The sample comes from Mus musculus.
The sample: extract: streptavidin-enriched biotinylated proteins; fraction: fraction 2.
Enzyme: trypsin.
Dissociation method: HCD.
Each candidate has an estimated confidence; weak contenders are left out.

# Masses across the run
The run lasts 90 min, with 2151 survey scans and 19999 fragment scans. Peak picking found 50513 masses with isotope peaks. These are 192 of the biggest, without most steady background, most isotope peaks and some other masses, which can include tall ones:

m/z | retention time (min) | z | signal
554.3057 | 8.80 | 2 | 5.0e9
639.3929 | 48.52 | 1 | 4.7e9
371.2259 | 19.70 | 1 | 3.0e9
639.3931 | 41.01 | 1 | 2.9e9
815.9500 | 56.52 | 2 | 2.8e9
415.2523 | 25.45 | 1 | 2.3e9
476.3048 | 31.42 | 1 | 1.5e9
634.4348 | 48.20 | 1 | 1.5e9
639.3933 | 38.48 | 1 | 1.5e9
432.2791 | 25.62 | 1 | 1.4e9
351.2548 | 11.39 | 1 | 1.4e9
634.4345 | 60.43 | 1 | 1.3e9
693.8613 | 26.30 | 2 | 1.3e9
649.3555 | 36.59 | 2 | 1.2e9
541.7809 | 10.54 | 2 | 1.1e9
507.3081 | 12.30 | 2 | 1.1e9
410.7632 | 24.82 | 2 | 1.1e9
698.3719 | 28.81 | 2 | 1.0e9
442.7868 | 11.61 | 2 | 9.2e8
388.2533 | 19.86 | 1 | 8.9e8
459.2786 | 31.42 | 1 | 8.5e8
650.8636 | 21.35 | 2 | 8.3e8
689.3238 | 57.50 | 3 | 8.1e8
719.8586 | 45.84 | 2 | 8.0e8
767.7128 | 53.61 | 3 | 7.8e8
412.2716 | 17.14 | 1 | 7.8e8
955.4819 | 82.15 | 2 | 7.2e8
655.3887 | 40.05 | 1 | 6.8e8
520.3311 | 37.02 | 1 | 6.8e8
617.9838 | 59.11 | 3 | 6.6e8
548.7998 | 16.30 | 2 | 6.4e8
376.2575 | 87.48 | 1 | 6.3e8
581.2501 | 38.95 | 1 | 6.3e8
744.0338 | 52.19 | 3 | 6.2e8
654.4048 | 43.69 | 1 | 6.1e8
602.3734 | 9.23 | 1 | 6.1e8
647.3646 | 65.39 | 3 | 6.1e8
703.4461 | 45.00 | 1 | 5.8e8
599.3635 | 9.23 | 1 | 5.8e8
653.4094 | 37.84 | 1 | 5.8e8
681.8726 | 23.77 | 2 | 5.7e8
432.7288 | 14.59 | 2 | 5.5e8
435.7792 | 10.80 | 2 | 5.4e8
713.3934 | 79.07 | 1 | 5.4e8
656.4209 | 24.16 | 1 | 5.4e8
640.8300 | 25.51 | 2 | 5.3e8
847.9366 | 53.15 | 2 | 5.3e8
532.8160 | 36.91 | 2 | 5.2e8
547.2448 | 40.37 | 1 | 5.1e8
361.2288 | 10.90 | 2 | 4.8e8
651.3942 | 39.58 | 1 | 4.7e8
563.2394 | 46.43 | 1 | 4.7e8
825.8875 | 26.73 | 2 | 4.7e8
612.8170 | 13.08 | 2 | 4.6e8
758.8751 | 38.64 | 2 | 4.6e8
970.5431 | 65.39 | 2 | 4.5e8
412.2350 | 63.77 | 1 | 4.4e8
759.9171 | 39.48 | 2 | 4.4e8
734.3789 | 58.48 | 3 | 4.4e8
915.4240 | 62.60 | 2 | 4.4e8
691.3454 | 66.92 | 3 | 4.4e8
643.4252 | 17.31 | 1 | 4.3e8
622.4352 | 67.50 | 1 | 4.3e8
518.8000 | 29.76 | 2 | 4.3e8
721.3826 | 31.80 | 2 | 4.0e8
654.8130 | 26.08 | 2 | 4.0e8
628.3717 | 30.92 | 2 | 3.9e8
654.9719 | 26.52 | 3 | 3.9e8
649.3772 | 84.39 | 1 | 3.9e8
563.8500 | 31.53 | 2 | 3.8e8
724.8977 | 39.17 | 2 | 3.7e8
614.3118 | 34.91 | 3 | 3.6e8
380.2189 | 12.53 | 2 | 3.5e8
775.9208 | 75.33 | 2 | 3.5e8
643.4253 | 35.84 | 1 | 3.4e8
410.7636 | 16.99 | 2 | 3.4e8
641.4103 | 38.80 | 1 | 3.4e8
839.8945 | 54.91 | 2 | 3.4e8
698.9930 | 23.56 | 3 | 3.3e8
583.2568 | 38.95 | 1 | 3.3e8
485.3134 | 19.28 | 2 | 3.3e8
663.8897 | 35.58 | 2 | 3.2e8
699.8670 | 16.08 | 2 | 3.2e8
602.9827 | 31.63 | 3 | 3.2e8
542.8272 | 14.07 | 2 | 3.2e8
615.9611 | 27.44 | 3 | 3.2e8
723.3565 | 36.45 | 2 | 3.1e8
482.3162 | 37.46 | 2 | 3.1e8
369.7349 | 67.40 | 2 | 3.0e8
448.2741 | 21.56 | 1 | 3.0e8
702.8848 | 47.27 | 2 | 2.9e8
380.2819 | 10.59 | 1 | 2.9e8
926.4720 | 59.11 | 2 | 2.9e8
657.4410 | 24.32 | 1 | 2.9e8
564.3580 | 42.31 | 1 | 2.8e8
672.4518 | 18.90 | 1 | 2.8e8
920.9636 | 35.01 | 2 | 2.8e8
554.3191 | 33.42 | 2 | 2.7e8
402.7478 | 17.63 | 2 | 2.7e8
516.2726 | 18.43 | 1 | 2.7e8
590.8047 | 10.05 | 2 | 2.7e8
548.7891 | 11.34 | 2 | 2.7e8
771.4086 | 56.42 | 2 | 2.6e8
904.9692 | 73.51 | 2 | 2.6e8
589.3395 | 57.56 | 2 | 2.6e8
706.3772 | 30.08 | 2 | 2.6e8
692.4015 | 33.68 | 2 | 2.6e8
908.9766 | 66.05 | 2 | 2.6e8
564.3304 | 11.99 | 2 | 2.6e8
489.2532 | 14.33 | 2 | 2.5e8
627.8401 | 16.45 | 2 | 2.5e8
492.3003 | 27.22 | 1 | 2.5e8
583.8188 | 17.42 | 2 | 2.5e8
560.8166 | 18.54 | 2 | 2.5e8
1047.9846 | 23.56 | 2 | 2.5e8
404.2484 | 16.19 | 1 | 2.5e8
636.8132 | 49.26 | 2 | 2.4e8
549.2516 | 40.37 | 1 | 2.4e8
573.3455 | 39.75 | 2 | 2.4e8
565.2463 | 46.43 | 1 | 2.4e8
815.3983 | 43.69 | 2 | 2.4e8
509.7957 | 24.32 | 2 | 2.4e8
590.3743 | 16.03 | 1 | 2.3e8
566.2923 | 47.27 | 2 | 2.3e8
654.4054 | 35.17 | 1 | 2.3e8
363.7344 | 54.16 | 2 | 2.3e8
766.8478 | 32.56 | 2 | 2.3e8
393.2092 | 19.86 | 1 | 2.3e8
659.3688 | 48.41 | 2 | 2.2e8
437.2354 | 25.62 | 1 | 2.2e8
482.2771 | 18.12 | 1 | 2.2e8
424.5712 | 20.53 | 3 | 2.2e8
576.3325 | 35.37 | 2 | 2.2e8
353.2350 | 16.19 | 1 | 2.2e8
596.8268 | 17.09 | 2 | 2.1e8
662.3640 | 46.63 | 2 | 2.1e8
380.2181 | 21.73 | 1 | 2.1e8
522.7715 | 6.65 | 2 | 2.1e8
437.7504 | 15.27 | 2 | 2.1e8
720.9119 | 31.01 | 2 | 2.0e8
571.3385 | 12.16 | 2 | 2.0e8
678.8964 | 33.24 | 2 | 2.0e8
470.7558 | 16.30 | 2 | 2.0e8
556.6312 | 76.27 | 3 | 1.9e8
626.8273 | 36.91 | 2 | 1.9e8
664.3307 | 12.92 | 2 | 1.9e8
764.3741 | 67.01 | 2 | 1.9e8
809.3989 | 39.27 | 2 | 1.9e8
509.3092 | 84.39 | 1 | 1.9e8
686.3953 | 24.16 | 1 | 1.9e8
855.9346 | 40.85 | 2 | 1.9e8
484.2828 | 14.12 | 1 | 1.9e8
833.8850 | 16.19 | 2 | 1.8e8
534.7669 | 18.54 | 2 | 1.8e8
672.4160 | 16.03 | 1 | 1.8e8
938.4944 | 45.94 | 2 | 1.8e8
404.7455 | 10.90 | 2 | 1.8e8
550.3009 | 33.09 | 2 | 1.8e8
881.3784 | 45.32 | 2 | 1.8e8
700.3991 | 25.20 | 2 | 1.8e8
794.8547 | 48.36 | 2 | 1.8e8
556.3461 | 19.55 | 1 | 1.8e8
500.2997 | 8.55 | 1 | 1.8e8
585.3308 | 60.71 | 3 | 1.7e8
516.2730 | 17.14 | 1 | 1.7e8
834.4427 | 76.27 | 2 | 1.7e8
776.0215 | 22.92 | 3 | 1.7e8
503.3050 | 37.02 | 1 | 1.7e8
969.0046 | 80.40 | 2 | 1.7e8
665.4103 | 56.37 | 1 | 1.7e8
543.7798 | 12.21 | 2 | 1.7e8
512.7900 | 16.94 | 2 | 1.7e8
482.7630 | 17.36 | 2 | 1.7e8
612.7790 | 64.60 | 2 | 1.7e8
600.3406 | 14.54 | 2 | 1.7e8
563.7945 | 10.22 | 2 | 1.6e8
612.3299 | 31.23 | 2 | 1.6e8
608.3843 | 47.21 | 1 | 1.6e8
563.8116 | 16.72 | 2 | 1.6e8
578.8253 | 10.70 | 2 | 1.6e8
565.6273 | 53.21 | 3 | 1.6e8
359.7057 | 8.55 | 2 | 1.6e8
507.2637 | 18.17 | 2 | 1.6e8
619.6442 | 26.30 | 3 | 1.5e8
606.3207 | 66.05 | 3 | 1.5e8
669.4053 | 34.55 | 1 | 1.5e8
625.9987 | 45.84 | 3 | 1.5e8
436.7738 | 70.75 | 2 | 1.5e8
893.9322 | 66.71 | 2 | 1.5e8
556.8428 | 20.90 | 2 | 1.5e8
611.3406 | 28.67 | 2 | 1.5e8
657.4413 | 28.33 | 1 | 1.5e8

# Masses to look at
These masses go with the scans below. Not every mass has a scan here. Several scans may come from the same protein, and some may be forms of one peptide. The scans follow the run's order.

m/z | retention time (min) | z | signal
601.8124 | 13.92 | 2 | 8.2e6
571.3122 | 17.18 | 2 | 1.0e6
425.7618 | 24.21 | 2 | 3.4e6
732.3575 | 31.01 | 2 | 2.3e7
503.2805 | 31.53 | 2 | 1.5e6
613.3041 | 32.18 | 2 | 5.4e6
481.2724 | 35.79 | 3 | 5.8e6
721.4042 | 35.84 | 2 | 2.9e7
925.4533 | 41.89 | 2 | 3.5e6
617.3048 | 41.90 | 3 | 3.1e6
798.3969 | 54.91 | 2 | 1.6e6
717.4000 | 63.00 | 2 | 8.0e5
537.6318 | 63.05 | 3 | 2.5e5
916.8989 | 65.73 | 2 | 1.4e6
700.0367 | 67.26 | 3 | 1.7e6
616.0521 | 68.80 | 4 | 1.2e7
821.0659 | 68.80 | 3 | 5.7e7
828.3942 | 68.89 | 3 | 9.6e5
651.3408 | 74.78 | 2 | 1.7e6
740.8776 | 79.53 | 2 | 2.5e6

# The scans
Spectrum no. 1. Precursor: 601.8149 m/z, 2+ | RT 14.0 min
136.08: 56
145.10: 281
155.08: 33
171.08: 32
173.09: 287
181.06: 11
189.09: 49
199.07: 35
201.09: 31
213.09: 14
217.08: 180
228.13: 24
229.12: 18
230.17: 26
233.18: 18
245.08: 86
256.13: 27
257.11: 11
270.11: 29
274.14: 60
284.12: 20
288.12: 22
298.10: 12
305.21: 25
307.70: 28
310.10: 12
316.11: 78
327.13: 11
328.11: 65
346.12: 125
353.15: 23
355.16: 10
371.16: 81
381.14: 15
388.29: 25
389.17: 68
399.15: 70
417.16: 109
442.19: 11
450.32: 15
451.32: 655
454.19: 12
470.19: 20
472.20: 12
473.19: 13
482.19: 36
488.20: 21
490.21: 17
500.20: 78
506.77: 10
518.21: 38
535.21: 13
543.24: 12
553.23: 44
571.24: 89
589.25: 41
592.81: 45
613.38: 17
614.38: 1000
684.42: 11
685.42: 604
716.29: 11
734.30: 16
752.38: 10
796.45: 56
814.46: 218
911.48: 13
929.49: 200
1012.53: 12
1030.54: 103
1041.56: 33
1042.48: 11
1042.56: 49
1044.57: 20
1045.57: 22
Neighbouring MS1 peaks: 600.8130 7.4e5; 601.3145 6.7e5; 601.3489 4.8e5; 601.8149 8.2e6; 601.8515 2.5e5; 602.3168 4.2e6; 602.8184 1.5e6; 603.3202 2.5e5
Sequences that fit:
- TATDEAYK(tmtpro): secure
Marked peaks: y2 = 614.38 | y1 = 451.32 | y3 = 685.42 | b2 = 173.09 | a2 = 145.10 | y4 = 814.46 | y5 = 929.49 | TD internal = 217.08 | TDE internal = 346.12 | ATDE internal = 417.16 | y6 = 1030.54 | b6-H2O = 571.24 | DE internal = 245.08 | b4-H2O = 371.16 | DEA internal = 316.11 | b5-H2O = 500.20 | b4 = 389.17 | TDE-H2O internal = 328.11 | b3 = 274.14 | y4-H2O = 796.45 | Imm-Y = 136.08 | TD-CO internal = 189.09 | precursor-H2O 2+ = 592.81 | b6 = 589.25 | b5 = 518.21 | TD-H2O internal = 199.07 | b2-H2O = 155.08 | EA internal = 201.09 | ATD-H2O internal = 270.11 | b3-H2O = 256.13 | whole tag = 305.21 | ATD internal = 288.12 | a5 = 490.21 | b7-H2O = 734.30 | y5-H2O = 911.48 | y6-H2O = 1012.53 | DEA-H2O internal = 298.10 | y6-H2O 2+ = 506.77

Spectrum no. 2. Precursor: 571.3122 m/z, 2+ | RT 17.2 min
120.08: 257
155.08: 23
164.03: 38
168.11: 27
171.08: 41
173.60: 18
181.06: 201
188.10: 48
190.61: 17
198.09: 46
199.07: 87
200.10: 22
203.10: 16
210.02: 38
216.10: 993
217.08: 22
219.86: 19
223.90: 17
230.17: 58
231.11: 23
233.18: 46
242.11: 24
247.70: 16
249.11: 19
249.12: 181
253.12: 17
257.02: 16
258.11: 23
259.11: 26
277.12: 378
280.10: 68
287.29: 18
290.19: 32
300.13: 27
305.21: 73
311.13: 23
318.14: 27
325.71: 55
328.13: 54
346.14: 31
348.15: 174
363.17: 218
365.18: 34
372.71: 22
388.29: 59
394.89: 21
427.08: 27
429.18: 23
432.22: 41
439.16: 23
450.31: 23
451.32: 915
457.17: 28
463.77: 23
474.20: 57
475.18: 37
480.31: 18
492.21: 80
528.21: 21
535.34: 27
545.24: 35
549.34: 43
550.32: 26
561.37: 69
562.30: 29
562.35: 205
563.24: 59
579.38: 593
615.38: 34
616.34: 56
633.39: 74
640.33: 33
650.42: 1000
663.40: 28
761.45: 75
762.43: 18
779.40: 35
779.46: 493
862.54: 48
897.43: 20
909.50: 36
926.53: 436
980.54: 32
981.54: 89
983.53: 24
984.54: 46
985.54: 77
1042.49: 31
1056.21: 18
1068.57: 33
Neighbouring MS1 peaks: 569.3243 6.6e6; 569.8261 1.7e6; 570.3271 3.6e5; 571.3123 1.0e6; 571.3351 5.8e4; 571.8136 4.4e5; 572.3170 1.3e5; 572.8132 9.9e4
Sequences that fit:
- SQFEAQK(tmtpro): secure
Marked peaks: y3 = 650.42 | b2 = 216.10 | y1 = 451.32 | y2 = 579.38 | y4 = 779.46 | y5 = 926.53 | FE internal = 277.12 | Imm-F = 120.08 | b3 = 363.17 | y2-NH3 = 562.35 | FE-CO internal = 249.12 | FEA internal = 348.15 | b2-NH3 = 199.07 | b4 = 492.21 | y4-H2O = 761.45 | y3-NH3 = 633.39 | whole tag = 305.21 | y2-H2O = 561.37 | b5 = 563.24 | b4-H2O = 474.20 | a2 = 188.10 | b2-H2O = 198.09 | b4-NH3 = 475.18 | y5-NH3 = 909.50 | b5-H2O = 545.24 | b3-NH3 = 346.14 | FE-H2O internal = 259.11 | y5 2+ = 463.77 | AQ internal = 200.10 | y4-NH3 = 762.43

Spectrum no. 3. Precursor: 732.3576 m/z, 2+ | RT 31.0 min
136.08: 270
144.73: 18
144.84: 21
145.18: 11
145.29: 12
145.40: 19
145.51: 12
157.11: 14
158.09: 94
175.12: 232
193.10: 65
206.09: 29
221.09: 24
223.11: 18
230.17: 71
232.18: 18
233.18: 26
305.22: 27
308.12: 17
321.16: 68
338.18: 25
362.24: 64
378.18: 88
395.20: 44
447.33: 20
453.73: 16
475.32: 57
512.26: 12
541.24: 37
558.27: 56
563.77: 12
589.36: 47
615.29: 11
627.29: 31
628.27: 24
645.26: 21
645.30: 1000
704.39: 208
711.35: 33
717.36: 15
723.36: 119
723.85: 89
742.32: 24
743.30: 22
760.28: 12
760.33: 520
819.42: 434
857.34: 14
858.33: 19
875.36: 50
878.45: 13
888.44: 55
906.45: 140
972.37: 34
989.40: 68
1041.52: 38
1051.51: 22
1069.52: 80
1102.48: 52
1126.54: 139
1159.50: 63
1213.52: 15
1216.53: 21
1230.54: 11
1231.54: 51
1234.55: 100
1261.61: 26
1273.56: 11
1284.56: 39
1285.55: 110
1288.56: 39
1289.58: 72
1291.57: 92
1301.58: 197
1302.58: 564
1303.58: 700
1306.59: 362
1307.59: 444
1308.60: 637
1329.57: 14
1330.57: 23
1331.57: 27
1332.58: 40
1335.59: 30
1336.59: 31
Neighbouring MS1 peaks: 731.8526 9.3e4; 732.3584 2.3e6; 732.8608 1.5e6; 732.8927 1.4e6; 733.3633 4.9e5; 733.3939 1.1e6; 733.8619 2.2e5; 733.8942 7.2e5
Sequences that fit:
- (tmtpro)-GLNDDSYGYR: secure
Marked peaks: y5 = 645.30 | y6 = 760.33 | b5 = 819.42 | Imm-Y = 136.08 | y1 = 175.12 | b4 = 704.39 | b6 = 906.45 | b8 = 1126.54 | precursor-H2O 2+ = 723.36 | y1-NH3 = 158.09 | precursor-NH3 2+ = 723.85 | y3-NH3 = 378.18 | b7 = 1069.52 | y2-NH3 = 321.16 | y8 = 989.40 | YG-CO internal = 193.10 | b1 = 362.24 | b2 = 475.32 | y4 = 558.27 | b6-H2O = 888.44 | y9 = 1102.48 | y7 = 875.36 | b3 = 589.36 | y3 = 395.20 | a7 = 1041.52 | y4-NH3 = 541.24 | y8-NH3 = 972.37 | y5-H2O = 627.29 | whole tag = 305.22 | y2 = 338.18 | YG internal = 221.09 | y6-H2O = 742.32 | y5-NH3 = 628.27 | y6-NH3 = 743.30 | b7-H2O = 1051.51 | a2 = 447.33 | y7-NH3 = 858.33 | SYG internal = 308.12 | y7-H2O = 857.34 | y1-H2O = 157.11 | a6 = 878.45

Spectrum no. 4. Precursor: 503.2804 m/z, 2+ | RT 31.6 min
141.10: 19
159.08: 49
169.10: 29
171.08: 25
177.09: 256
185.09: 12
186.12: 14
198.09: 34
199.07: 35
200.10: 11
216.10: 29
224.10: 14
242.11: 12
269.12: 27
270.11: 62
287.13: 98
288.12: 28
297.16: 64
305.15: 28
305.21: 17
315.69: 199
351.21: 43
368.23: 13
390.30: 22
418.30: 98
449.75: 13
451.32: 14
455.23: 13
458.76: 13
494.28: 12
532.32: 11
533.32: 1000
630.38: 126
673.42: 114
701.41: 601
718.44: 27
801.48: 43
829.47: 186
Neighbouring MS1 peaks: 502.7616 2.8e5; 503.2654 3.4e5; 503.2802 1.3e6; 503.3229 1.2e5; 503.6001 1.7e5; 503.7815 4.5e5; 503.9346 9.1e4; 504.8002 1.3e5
Sequences that fit:
- (tmtpro)-LDPAQSA: probable
Marked peaks: b2 = 533.32 | b4 = 701.41 | y2 = 177.09 | b5 = 829.47 | b3 = 630.38 | a4 = 673.42 | y3-H2O = 287.13 | b1 = 418.30 | PAQ internal = 297.16 | y2-H2O = 159.08 | a5 = 801.48 | QS-H2O internal = 198.09 | QS internal = 216.10 | PA internal = 169.10 | y3 = 305.15 | y3-NH3 = 288.12 | a1 = 390.30 | PA-CO internal = 141.10 | whole tag = 305.21 | y5-H2O = 455.23 | precursor-H2O 2+ = 494.28 | AQ internal = 200.10

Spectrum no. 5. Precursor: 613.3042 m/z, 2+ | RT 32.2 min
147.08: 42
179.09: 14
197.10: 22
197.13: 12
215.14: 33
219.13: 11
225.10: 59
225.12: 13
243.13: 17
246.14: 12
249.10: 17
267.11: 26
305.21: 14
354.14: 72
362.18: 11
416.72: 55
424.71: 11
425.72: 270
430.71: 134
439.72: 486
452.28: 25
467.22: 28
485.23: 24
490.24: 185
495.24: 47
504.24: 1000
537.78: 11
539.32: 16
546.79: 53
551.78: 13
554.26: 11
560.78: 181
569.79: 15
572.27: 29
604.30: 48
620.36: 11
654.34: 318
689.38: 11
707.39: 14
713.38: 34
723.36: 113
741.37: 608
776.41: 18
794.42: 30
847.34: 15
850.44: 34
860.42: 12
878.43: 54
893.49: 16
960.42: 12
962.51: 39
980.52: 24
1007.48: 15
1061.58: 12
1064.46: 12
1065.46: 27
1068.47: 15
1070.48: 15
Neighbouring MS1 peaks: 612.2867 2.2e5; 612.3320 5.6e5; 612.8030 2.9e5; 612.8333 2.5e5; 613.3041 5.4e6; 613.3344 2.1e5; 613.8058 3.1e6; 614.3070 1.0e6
Sequences that fit:
- (tmtpro)-FSDSHELS: secure
Marked peaks: b6 2+ = 504.24 | b4 = 741.37 | b5 2+ = 439.72 | b3 = 654.34 | b7 2+ = 560.78 | b5-H2O 2+ = 430.71 | b4-H2O = 723.36 | SHE internal = 354.14 | SH internal = 225.10 | b5 = 878.43 | precursor-H2O 2+ = 604.30 | b6-H2O 2+ = 495.24 | a5 = 850.44 | a4 = 713.38 | EL-CO internal = 215.14 | y5 = 572.27 | y4-H2O = 467.22 | HE internal = 267.11 | b1 = 452.28 | y4 = 485.23 | SH-CO internal = 197.10 | HE-H2O internal = 249.10 | EL internal = 243.13 | b2 = 539.32 | b6 = 1007.48 | whole tag = 305.21 | b7-H2O 2+ = 551.78 | EL-H2O internal = 225.12 | b5-H2O = 860.42 | y2 = 219.13 | y5-H2O = 554.26

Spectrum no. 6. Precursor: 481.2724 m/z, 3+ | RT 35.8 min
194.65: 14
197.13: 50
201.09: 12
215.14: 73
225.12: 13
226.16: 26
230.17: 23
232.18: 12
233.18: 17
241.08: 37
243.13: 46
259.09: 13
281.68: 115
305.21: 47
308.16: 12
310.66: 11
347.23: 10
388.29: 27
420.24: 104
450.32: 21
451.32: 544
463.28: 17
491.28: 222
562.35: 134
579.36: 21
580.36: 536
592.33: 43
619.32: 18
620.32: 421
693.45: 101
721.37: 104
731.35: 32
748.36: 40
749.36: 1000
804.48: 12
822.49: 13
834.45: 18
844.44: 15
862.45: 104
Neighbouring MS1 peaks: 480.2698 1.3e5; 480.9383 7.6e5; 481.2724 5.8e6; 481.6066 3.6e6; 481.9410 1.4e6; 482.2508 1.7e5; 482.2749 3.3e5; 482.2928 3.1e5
Sequences that fit:
- (tmtpro)-DAEELEK(tmtpro): secure
Marked peaks: b4 = 749.36 | y1 = 451.32 | y2 = 580.36 | b3 = 620.32 | b2 = 491.28 | y2-H2O = 562.35 | y2-H2O 2+ = 281.68 | b1 = 420.24 | b5 = 862.45 | a4 = 721.37 | y3 = 693.45 | EL-CO internal = 215.14 | whole tag = 305.21 | EL internal = 243.13 | a3 = 592.33 | EE-H2O internal = 241.08 | b4-H2O = 731.35 | y1 2+ = 226.16 | a5 = 834.45 | a2 = 463.28 | b5-H2O = 844.44 | EE internal = 259.09 | EL-H2O internal = 225.12 | y4 = 822.49 | AE internal = 201.09 | y4-H2O = 804.48 | y3 2+ = 347.23

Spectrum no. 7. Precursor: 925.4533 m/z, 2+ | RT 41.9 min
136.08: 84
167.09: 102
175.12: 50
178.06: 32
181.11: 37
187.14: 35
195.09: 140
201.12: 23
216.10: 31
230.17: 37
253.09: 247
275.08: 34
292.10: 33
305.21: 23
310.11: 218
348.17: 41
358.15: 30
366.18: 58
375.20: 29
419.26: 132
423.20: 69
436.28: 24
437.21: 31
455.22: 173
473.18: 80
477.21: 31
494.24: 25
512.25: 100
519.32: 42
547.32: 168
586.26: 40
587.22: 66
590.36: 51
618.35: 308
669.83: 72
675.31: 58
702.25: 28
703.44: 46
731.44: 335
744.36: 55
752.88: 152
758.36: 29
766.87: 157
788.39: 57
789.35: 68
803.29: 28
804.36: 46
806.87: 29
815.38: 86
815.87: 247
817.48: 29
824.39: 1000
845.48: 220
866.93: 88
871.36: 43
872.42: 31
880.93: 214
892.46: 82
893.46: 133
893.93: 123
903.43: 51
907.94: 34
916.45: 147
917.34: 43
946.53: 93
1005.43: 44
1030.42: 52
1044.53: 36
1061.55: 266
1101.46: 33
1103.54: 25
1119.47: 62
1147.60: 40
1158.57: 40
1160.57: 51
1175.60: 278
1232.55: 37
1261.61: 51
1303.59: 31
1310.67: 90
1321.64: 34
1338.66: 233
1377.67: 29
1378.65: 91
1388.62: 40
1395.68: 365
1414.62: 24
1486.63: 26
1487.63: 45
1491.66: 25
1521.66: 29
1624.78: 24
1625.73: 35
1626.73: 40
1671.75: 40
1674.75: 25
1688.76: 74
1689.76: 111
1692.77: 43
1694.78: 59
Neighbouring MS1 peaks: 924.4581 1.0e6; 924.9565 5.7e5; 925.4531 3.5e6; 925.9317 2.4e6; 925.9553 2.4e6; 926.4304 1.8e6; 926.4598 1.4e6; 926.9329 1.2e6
Sequences that fit:
- (tmtpro)-NQALNTDNYGHDLA: secure
Marked peaks: b12 2+ = 824.39 | b10 = 1395.68 | b4 = 731.44 | b3 = 618.35 | b8 = 1175.60 | b7 = 1061.55 | HD internal = 253.09 | b12-NH3 2+ = 815.87 | b9 = 1338.66 | b5 = 845.48 | GHD internal = 310.11 | b13 2+ = 880.93 | y4 = 455.22 | b2 = 547.32 | b11 2+ = 766.87 | precursor-H2O 2+ = 916.45 | GH internal = 195.09 | b1 = 419.26 | GH-CO internal = 167.09 | y5 = 512.25 | b6 = 946.53 | b10-NH3 = 1378.65 | a9 = 1310.67 | b12-H2O 2+ = 815.38 | Imm-Y = 136.08 | YGHD internal = 473.18 | GHDL internal = 423.20 | y7 = 789.35 | y10 = 1119.47 | HDL internal = 366.18 | y6 = 675.31 | a3 = 590.36 | a4 = 703.44 | y9 = 1005.43 | a2 = 519.32 | a8 = 1147.60 | b8-NH3 = 1158.57 | y11 = 1232.55 | b7-NH3 = 1044.53 | b9-NH3 = 1321.64 | y10-H2O = 1101.46 | NT internal = 216.10 | b13-NH3 2+ = 872.42 | y12 = 1303.59 | y4-H2O = 437.21 | YGH internal = 358.15 | b11-NH3 2+ = 758.36 | a5 = 817.48 | b10-H2O = 1377.67 | y5-H2O = 494.24 | y13-NH3 = 1414.62 | whole tag = 305.21

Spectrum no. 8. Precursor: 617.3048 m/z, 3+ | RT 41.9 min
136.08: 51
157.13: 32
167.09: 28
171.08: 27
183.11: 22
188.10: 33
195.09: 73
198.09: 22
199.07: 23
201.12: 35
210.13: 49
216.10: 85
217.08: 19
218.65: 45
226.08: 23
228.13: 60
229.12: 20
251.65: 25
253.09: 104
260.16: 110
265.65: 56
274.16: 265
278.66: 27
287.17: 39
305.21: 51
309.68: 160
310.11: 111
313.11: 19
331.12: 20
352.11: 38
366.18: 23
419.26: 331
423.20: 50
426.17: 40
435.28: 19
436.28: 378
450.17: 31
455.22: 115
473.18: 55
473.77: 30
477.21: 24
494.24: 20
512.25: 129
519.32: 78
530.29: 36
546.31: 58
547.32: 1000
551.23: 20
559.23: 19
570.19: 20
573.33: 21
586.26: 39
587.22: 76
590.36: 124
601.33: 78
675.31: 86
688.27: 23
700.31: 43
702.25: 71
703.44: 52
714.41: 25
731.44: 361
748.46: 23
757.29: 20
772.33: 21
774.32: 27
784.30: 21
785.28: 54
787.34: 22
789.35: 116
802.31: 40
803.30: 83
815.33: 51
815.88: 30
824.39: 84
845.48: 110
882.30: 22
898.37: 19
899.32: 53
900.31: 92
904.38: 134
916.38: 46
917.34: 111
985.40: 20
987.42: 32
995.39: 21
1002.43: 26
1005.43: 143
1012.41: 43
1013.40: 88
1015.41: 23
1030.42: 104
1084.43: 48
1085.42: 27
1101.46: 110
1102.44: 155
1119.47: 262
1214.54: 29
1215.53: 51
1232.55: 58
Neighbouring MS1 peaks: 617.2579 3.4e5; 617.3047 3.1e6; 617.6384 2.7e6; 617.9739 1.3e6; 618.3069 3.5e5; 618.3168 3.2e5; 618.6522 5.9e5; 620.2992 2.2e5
Same neutral mass as scan 7, in a different charge state and at about the same time. Shared peaks include that scan's b12 2+, y4, y5, y6, y7, y9, y10 and y11.
Sequences that fit:
- (tmtpro)-NQALNTDNYGHDLA: secure
Marked peaks: b2 = 547.32 | b4 = 731.44 | b1 = 419.26 | y10 = 1119.47 | y10-NH3 = 1102.44 | y9 = 1005.43 | y8 = 904.38 | y5 = 512.25 | a3 = 590.36 | y7 = 789.35 | y4 = 455.22 | GHD internal = 310.11 | y10-H2O = 1101.46 | b5 = 845.48 | HD internal = 253.09 | y6 = 675.31 | NT internal = 216.10 | b12 2+ = 824.39 | a2 = 519.32 | b3-NH3 = 601.33 | GH internal = 195.09 | LN internal = 228.13 | y11 = 1232.55 | YGHD internal = 473.18 | a4 = 703.44 | Imm-Y = 136.08 | whole tag = 305.21 | y11-NH3 = 1215.53 | GHDL internal = 423.20 | b2-NH3 = 530.29 | DL-CO internal = 201.12 | NT-CO internal = 188.10 | y9-H2O = 987.42 | b12-NH3 2+ = 815.88 | y11-H2O = 1214.54 | GH-CO internal = 167.09 | b4-NH3 = 714.41 | HDL internal = 366.18 | TD-H2O internal = 199.07 | NT-H2O internal = 198.09 | y7-NH3 = 772.33 | DL internal = 229.12 | NTD internal = 331.12 | y5-H2O = 494.24 | y10-H2O 2+ = 551.23 | TD internal = 217.08 | NTD-H2O internal = 313.11

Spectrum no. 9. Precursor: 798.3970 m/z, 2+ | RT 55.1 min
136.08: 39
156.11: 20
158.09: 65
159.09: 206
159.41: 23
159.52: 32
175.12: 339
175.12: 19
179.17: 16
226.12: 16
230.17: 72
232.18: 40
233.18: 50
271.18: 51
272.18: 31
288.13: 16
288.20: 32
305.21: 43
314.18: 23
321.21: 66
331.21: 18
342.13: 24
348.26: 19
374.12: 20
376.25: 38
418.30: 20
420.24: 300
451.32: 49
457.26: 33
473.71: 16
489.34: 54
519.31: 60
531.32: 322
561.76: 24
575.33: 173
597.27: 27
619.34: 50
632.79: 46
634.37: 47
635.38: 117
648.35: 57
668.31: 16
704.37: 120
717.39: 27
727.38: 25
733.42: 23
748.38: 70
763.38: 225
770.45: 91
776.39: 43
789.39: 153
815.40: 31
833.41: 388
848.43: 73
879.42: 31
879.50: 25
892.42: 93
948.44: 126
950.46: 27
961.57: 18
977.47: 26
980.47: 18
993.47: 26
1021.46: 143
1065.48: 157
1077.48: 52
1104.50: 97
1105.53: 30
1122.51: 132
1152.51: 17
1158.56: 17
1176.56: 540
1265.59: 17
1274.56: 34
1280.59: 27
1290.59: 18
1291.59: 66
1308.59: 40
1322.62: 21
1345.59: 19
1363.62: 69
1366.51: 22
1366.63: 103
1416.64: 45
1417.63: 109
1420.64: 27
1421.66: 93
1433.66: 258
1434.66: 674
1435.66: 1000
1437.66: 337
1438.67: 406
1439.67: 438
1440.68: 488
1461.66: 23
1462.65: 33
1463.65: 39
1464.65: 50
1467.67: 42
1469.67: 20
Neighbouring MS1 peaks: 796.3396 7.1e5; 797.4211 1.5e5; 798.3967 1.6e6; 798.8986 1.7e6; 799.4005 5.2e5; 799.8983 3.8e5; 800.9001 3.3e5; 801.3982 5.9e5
Sequences that fit:
- (tmtpro)-DVEDEETWIR: secure
Marked peaks: y9 = 1176.56 | y6 = 833.41 | y1 = 175.12 | b1 = 420.24 | b4 = 763.38 | Imm-W = 159.09 | y4 = 575.33 | precursor-H2O 2+ = 789.39 | b6 = 1021.46 | b7 = 1122.51 | y7 = 948.44 | y5 = 704.37 | b7-H2O = 1104.50 | b5 = 892.42 | y1-NH3 = 158.09 | b2 = 519.31 | b3 = 648.35 | y8 = 1077.48 | y2-NH3 = 271.18 | whole tag = 305.21 | b8 = 1308.59 | y3-NH3 = 457.26 | y2 = 288.20 | y6-H2O = 815.40 | a8 = 1280.59 | a6 = 993.47 | EDE internal = 374.12 | b8-H2O = 1290.59

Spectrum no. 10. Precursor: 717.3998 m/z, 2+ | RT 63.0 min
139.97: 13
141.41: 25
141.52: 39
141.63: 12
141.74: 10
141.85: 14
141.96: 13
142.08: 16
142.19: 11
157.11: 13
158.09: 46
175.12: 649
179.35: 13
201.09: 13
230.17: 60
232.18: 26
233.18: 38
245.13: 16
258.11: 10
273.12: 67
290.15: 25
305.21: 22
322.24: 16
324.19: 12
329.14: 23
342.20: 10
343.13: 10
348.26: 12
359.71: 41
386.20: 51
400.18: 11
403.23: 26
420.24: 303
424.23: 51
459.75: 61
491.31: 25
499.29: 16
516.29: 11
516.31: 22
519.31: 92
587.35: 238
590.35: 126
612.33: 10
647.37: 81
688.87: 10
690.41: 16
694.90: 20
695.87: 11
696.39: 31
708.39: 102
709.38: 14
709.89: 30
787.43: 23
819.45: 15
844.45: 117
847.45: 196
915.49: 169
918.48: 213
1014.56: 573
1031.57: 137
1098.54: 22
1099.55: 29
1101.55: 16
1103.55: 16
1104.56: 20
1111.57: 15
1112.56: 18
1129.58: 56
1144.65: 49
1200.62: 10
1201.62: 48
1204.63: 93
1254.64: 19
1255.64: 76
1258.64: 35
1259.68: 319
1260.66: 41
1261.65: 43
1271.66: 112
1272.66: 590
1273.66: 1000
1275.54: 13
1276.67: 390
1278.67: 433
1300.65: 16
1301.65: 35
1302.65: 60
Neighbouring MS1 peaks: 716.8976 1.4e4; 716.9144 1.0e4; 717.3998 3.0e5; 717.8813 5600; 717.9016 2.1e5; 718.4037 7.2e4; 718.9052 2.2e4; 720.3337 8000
Sequences that fit:
- (tmtpro)-DVAGAEALLDR: secure
Marked peaks: y1 = 175.12 | y10 = 1014.56 | b10 = 1259.68 | b1 = 420.24 | y5 = 587.35 | b7 = 918.48 | b6 = 847.45 | y9 = 915.49 | b8 = 1031.57 | b3 = 590.35 | y8 = 844.45 | precursor-H2O 2+ = 708.39 | b2 = 519.31 | b4 = 647.37 | y2-NH3 = 273.12 | y3-NH3 = 386.20 | b9 = 1144.65 | y1-NH3 = 158.09 | y3 = 403.23 | y2 = 290.15 | a2 = 491.31 | AGAE internal = 329.14 | y7 = 787.43 | whole tag = 305.21 | y4 = 516.31 | y4-NH3 = 499.29 | a6 = 819.45 | y1-H2O = 157.11 | AE internal = 201.09 | LLD internal = 342.20 | GAE internal = 258.11

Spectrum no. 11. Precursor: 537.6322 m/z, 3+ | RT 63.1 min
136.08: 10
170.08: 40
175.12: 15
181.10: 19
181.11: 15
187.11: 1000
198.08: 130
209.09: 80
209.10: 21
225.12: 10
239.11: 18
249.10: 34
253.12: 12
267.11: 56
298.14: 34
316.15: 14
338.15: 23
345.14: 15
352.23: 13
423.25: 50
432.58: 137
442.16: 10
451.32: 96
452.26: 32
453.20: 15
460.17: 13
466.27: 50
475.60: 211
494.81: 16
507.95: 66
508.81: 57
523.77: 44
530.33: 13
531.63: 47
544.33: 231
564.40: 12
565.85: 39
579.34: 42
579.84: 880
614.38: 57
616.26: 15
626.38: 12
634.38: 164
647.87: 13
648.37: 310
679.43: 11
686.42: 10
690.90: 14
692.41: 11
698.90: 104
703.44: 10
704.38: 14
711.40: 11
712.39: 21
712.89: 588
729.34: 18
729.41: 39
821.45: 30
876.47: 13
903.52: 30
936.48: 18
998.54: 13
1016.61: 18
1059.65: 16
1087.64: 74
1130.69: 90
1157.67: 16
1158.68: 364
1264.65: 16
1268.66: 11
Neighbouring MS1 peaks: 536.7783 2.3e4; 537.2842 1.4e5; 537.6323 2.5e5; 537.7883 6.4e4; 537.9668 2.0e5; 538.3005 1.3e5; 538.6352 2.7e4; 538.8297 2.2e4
Sequences that fit:
- (tmtpro)-RLEAELAAHEPA: secure
Marked peaks: y2 = 187.11 | b8 2+ = 579.84 | b10 2+ = 712.89 | b8 = 1158.68 | b9 2+ = 648.37 | b7 2+ = 544.33 | a8 = 1130.69 | b7 = 1087.64 | b6 2+ = 508.81 | HE internal = 267.11 | precursor-H2O 3+ = 531.63 | y3-H2O = 298.14 | HE-H2O internal = 249.10 | b5 2+ = 452.26 | b5 = 903.52 | AHE internal = 338.15 | AH internal = 209.10 | HE-CO internal = 239.11 | b6 = 1016.61 | a7 = 1059.65 | AH-CO internal = 181.11 | y3 = 316.15 | b10-NH3 2+ = 704.38 | b3 2+ = 352.23 | b3 = 703.44 | b3-NH3 = 686.42

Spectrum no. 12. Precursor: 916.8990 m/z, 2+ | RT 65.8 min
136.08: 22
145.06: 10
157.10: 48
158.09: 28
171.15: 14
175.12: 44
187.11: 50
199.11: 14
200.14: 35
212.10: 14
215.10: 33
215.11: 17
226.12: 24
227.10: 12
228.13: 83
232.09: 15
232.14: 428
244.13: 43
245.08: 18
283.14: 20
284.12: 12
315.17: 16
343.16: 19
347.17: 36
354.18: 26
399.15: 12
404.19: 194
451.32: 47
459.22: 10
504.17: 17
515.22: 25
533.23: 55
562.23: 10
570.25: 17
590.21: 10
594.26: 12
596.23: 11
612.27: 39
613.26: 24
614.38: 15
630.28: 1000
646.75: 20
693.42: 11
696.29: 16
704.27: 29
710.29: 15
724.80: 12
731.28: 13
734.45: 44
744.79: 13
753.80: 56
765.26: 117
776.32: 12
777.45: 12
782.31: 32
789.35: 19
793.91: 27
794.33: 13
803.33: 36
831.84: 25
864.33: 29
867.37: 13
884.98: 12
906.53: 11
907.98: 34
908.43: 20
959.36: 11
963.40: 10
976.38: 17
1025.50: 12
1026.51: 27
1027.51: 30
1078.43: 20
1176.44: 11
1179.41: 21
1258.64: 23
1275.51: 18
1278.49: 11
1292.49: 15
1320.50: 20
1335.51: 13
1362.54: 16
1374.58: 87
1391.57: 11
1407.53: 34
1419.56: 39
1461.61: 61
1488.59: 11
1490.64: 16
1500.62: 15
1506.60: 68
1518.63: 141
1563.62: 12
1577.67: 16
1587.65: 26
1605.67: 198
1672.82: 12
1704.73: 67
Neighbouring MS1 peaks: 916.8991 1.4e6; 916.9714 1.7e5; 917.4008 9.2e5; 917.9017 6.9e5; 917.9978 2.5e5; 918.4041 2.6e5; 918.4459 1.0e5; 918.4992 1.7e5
Sequences that fit: none found

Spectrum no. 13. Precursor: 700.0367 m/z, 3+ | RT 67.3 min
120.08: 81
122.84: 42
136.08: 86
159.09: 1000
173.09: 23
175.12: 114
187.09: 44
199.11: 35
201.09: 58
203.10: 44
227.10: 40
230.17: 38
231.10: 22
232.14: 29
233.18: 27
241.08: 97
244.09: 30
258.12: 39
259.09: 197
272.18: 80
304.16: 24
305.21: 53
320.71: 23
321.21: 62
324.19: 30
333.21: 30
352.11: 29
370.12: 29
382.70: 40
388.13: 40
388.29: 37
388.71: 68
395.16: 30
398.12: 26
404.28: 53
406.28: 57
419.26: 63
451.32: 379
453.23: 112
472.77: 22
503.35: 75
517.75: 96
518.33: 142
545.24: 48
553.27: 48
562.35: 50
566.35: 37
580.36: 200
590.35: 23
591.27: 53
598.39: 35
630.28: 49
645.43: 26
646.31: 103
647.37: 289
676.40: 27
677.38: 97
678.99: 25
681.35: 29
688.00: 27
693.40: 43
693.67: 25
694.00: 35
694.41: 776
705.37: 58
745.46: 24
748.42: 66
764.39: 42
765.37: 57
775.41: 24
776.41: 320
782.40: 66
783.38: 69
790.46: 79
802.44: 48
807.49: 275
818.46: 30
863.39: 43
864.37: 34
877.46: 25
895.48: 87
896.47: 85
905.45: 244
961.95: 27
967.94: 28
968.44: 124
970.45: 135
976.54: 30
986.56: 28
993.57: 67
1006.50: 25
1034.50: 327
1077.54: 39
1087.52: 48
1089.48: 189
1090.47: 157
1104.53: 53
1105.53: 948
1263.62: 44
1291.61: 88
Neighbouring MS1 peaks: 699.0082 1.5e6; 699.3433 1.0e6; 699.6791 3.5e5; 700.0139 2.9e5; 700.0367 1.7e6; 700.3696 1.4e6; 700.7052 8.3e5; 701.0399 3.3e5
Sequences that fit:
- (tmtpro)-NVEEEEAWINEK(tmtpro): secure
Marked peaks: Imm-W = 159.09 | b7 = 1105.53 | y3 = 694.41 | y1 = 451.32 | b6 = 1034.50 | b4 = 776.41 | b3 = 647.37 | y4 = 807.49 | b5 = 905.45 | y2 = 580.36 | EE internal = 259.09 | b2 = 518.33 | y3-NH3 = 677.38 | EE-H2O internal = 241.08 | b8 = 1291.61 | y4-NH3 = 790.46 | y5 = 993.57 | a4 = 748.42 | b1 = 419.26 | EA internal = 201.09 | whole tag = 305.21 | y2-H2O = 562.35 | b7-H2O = 1087.52 | a8 = 1263.62 | EEE internal = 388.13 | AW internal = 258.12 | a7 = 1077.54 | y5-NH3 = 976.54 | NE internal = 244.09 | EEE-H2O internal = 370.12 | y3-H2O = 676.40 | a5 = 877.46 | a6 = 1006.50 | EA-CO internal = 173.09 | EE-CO internal = 231.10

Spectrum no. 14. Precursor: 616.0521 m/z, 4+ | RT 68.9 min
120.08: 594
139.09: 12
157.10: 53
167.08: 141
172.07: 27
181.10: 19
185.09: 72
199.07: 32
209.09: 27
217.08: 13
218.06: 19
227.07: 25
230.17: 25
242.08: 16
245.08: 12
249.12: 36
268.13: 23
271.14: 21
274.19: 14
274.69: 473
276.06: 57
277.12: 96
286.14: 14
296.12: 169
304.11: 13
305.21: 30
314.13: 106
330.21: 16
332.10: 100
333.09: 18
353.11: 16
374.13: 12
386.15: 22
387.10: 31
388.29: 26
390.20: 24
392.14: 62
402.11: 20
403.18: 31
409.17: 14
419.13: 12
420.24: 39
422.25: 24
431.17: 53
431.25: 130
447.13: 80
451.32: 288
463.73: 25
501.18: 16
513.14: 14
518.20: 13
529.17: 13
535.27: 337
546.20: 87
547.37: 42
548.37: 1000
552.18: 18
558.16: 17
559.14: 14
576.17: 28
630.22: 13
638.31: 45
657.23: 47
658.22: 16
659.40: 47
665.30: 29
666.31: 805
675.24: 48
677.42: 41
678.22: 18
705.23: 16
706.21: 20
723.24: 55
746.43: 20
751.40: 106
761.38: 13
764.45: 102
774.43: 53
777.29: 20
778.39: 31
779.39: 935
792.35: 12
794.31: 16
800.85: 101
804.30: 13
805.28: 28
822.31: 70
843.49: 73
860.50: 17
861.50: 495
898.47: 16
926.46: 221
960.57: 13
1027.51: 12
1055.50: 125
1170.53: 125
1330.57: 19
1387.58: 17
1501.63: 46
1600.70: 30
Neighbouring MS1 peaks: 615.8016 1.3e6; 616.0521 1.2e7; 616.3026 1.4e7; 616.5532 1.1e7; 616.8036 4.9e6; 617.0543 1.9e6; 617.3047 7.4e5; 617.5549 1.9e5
Sequences that fit:
- (tmtpro)-DDMIFEDC(cam)GNVPSEPK(tmtpro): secure
Marked peaks: y2 = 548.37 | b4 = 779.39 | b3 = 666.31 | Imm-F = 120.08 | y5 = 861.50 | y2 2+ = 274.69 | b2 = 535.27 | y1 = 451.32 | b5 = 926.46 | PSE-H2O internal = 296.12 | PS-H2O internal = 167.08 | y5 2+ = 431.25 | b6 = 1055.50 | b7 = 1170.53 | PSE internal = 314.13 | a4 = 751.40 | y4 = 764.45 | C(cam)GN internal = 332.10 | FE internal = 277.12 | DC(cam)GN internal = 447.13 | y5-H2O = 843.49 | PS internal = 185.09 | FED internal = 392.14 | DC(cam) internal = 276.06 | C(cam)GNV internal = 431.17 | PS-CO internal = 157.10 | y3-H2O = 659.40 | b10 = 1501.63 | a3 = 638.31 | y3 = 677.42 | b1 = 420.24 | FE-CO internal = 249.12 | SE-H2O internal = 199.07 | b11 = 1600.70 | whole tag = 305.21 | GN internal = 172.07 | ED-H2O internal = 227.07 | IFE internal = 390.20 | y5-H2O 2+ = 422.25 | GNV internal = 271.14 | y4-H2O = 746.43 | C(cam)G internal = 218.06 | b8 = 1330.57 | DC(cam)G internal = 333.09 | FEDC(cam) internal = 552.18 | b9 = 1387.58 | y3-H2O 2+ = 330.21 | a5 = 898.47 | y6 = 960.57 | SE internal = 217.08 | b4-H2O = 761.38 | FED-H2O internal = 374.13 | a6 = 1027.51 | ED internal = 245.08

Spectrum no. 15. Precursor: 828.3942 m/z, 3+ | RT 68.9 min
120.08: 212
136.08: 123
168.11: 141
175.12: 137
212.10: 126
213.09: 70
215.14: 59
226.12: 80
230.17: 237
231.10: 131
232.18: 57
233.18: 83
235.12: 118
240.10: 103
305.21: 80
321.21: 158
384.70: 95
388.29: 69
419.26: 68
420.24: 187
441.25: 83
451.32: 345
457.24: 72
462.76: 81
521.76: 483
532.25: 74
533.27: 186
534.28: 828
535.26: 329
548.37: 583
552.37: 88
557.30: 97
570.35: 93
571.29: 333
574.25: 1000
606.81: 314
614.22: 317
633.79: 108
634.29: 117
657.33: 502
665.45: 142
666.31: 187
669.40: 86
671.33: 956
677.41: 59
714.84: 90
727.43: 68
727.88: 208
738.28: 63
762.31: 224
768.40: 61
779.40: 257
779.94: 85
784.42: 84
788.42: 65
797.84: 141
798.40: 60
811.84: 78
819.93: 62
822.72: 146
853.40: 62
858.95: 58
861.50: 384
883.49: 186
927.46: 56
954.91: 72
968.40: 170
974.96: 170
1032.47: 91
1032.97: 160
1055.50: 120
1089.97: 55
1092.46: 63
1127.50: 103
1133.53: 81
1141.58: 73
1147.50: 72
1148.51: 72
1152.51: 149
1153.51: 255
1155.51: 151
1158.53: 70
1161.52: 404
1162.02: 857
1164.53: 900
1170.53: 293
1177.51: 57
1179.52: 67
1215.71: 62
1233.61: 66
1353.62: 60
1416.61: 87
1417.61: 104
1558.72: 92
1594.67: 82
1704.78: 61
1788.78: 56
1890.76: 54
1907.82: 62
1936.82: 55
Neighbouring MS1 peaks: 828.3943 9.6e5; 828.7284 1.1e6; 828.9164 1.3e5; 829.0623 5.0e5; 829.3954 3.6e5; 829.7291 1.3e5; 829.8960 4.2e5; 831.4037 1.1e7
Sequences that fit: no confident match

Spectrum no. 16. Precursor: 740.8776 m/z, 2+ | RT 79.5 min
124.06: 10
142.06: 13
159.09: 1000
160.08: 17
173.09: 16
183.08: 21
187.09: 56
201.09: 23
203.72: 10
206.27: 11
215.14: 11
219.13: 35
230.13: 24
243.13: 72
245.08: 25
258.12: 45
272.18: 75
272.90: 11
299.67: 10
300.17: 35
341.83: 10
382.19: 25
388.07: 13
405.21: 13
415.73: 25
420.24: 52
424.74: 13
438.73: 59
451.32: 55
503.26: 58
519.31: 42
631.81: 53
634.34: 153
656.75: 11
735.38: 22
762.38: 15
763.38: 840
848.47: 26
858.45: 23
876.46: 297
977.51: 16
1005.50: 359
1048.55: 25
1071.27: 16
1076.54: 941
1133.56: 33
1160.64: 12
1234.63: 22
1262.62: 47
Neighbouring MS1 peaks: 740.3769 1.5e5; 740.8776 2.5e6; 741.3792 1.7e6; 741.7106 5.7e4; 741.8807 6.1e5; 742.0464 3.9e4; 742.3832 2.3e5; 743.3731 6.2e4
Sequences that fit:
- (tmtpro)-DVDEIEAWIS: secure
Marked peaks: Imm-W = 159.09 | b7 = 1076.54 | b4 = 763.38 | b6 = 1005.50 | b5 = 876.46 | b3 = 634.34 | WI-CO internal = 272.18 | EI internal = 243.13 | b1 = 420.24 | b8 = 1262.62 | AW internal = 258.12 | b2 = 519.31 | WI internal = 300.17 | y2 = 219.13 | a5 = 848.47 | a7 = 1048.55 | DE internal = 245.08 | AW-CO internal = 230.13 | b5-H2O = 858.45 | EA internal = 201.09 | a4 = 735.38 | a8 = 1234.63 | EA-H2O internal = 183.08 | EA-CO internal = 173.09 | a6 = 977.51 | y3 = 405.21 | EI-CO internal = 215.14

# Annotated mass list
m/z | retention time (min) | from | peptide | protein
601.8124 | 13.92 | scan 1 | TATDEAYK(tmtpro) | Sptan1
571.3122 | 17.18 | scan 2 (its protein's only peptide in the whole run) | SQFEAQK(tmtpro) | Idh1 (rests on one peptide)
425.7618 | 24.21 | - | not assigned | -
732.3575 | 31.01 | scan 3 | (tmtpro)-GLNDDSYGYR | Atp1b1
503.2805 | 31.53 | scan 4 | (tmtpro)-LDPAQSA | Sptan1
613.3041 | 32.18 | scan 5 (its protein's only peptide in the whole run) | (tmtpro)-FSDSHELS | Pex16 (rests on one peptide)
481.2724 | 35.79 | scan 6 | (tmtpro)-DAEELEK(tmtpro) | Sptan1
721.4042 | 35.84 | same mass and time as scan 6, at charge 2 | (tmtpro)-DAEELEK(tmtpro) | Sptan1
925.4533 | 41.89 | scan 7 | (tmtpro)-NQALNTDNYGHDLA | Sptan1
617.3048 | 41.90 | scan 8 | (tmtpro)-NQALNTDNYGHDLA | Sptan1
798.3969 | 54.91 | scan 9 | (tmtpro)-DVEDEETWIR | Sptan1
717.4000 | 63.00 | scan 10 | (tmtpro)-DVAGAEALLDR | Sptan1
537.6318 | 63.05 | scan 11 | (tmtpro)-RLEAELAAHEPA | Sptan1
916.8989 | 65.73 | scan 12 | not assigned | -
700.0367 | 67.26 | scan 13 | (tmtpro)-NVEEEEAWINEK(tmtpro) | Sptan1
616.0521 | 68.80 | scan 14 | (tmtpro)-DDMIFEDC(cam)GNVPSEPK(tmtpro) | Atp1b1
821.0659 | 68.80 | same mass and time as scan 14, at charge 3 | (tmtpro)-DDMIFEDC(cam)GNVPSEPK(tmtpro) | Atp1b1
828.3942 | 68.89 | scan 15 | not assigned | -
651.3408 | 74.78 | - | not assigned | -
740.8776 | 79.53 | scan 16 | (tmtpro)-DVDEIEAWIS | Sptan1

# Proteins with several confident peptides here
- Scans 1, 4, 6, 7, 8, 9, 10, 11, 13 and 16: 9 peptides of Spectrin alpha chain, non-erythrocytic 1 (Sptan1, P16546). These scans cover residues 52-58, 392-402, 595-602, 792-801, 1024-1030, 1253-1266, 1559-1568, 1808-1819 and 1878-1889 of its 2472 residues.
- Scans 3 and 14: 2 peptides of Sodium/potassium-transporting ATPase subunit beta-1 (Atp1b1, P14094). These scans cover residues 119-134 and 161-170 of its 304 residues.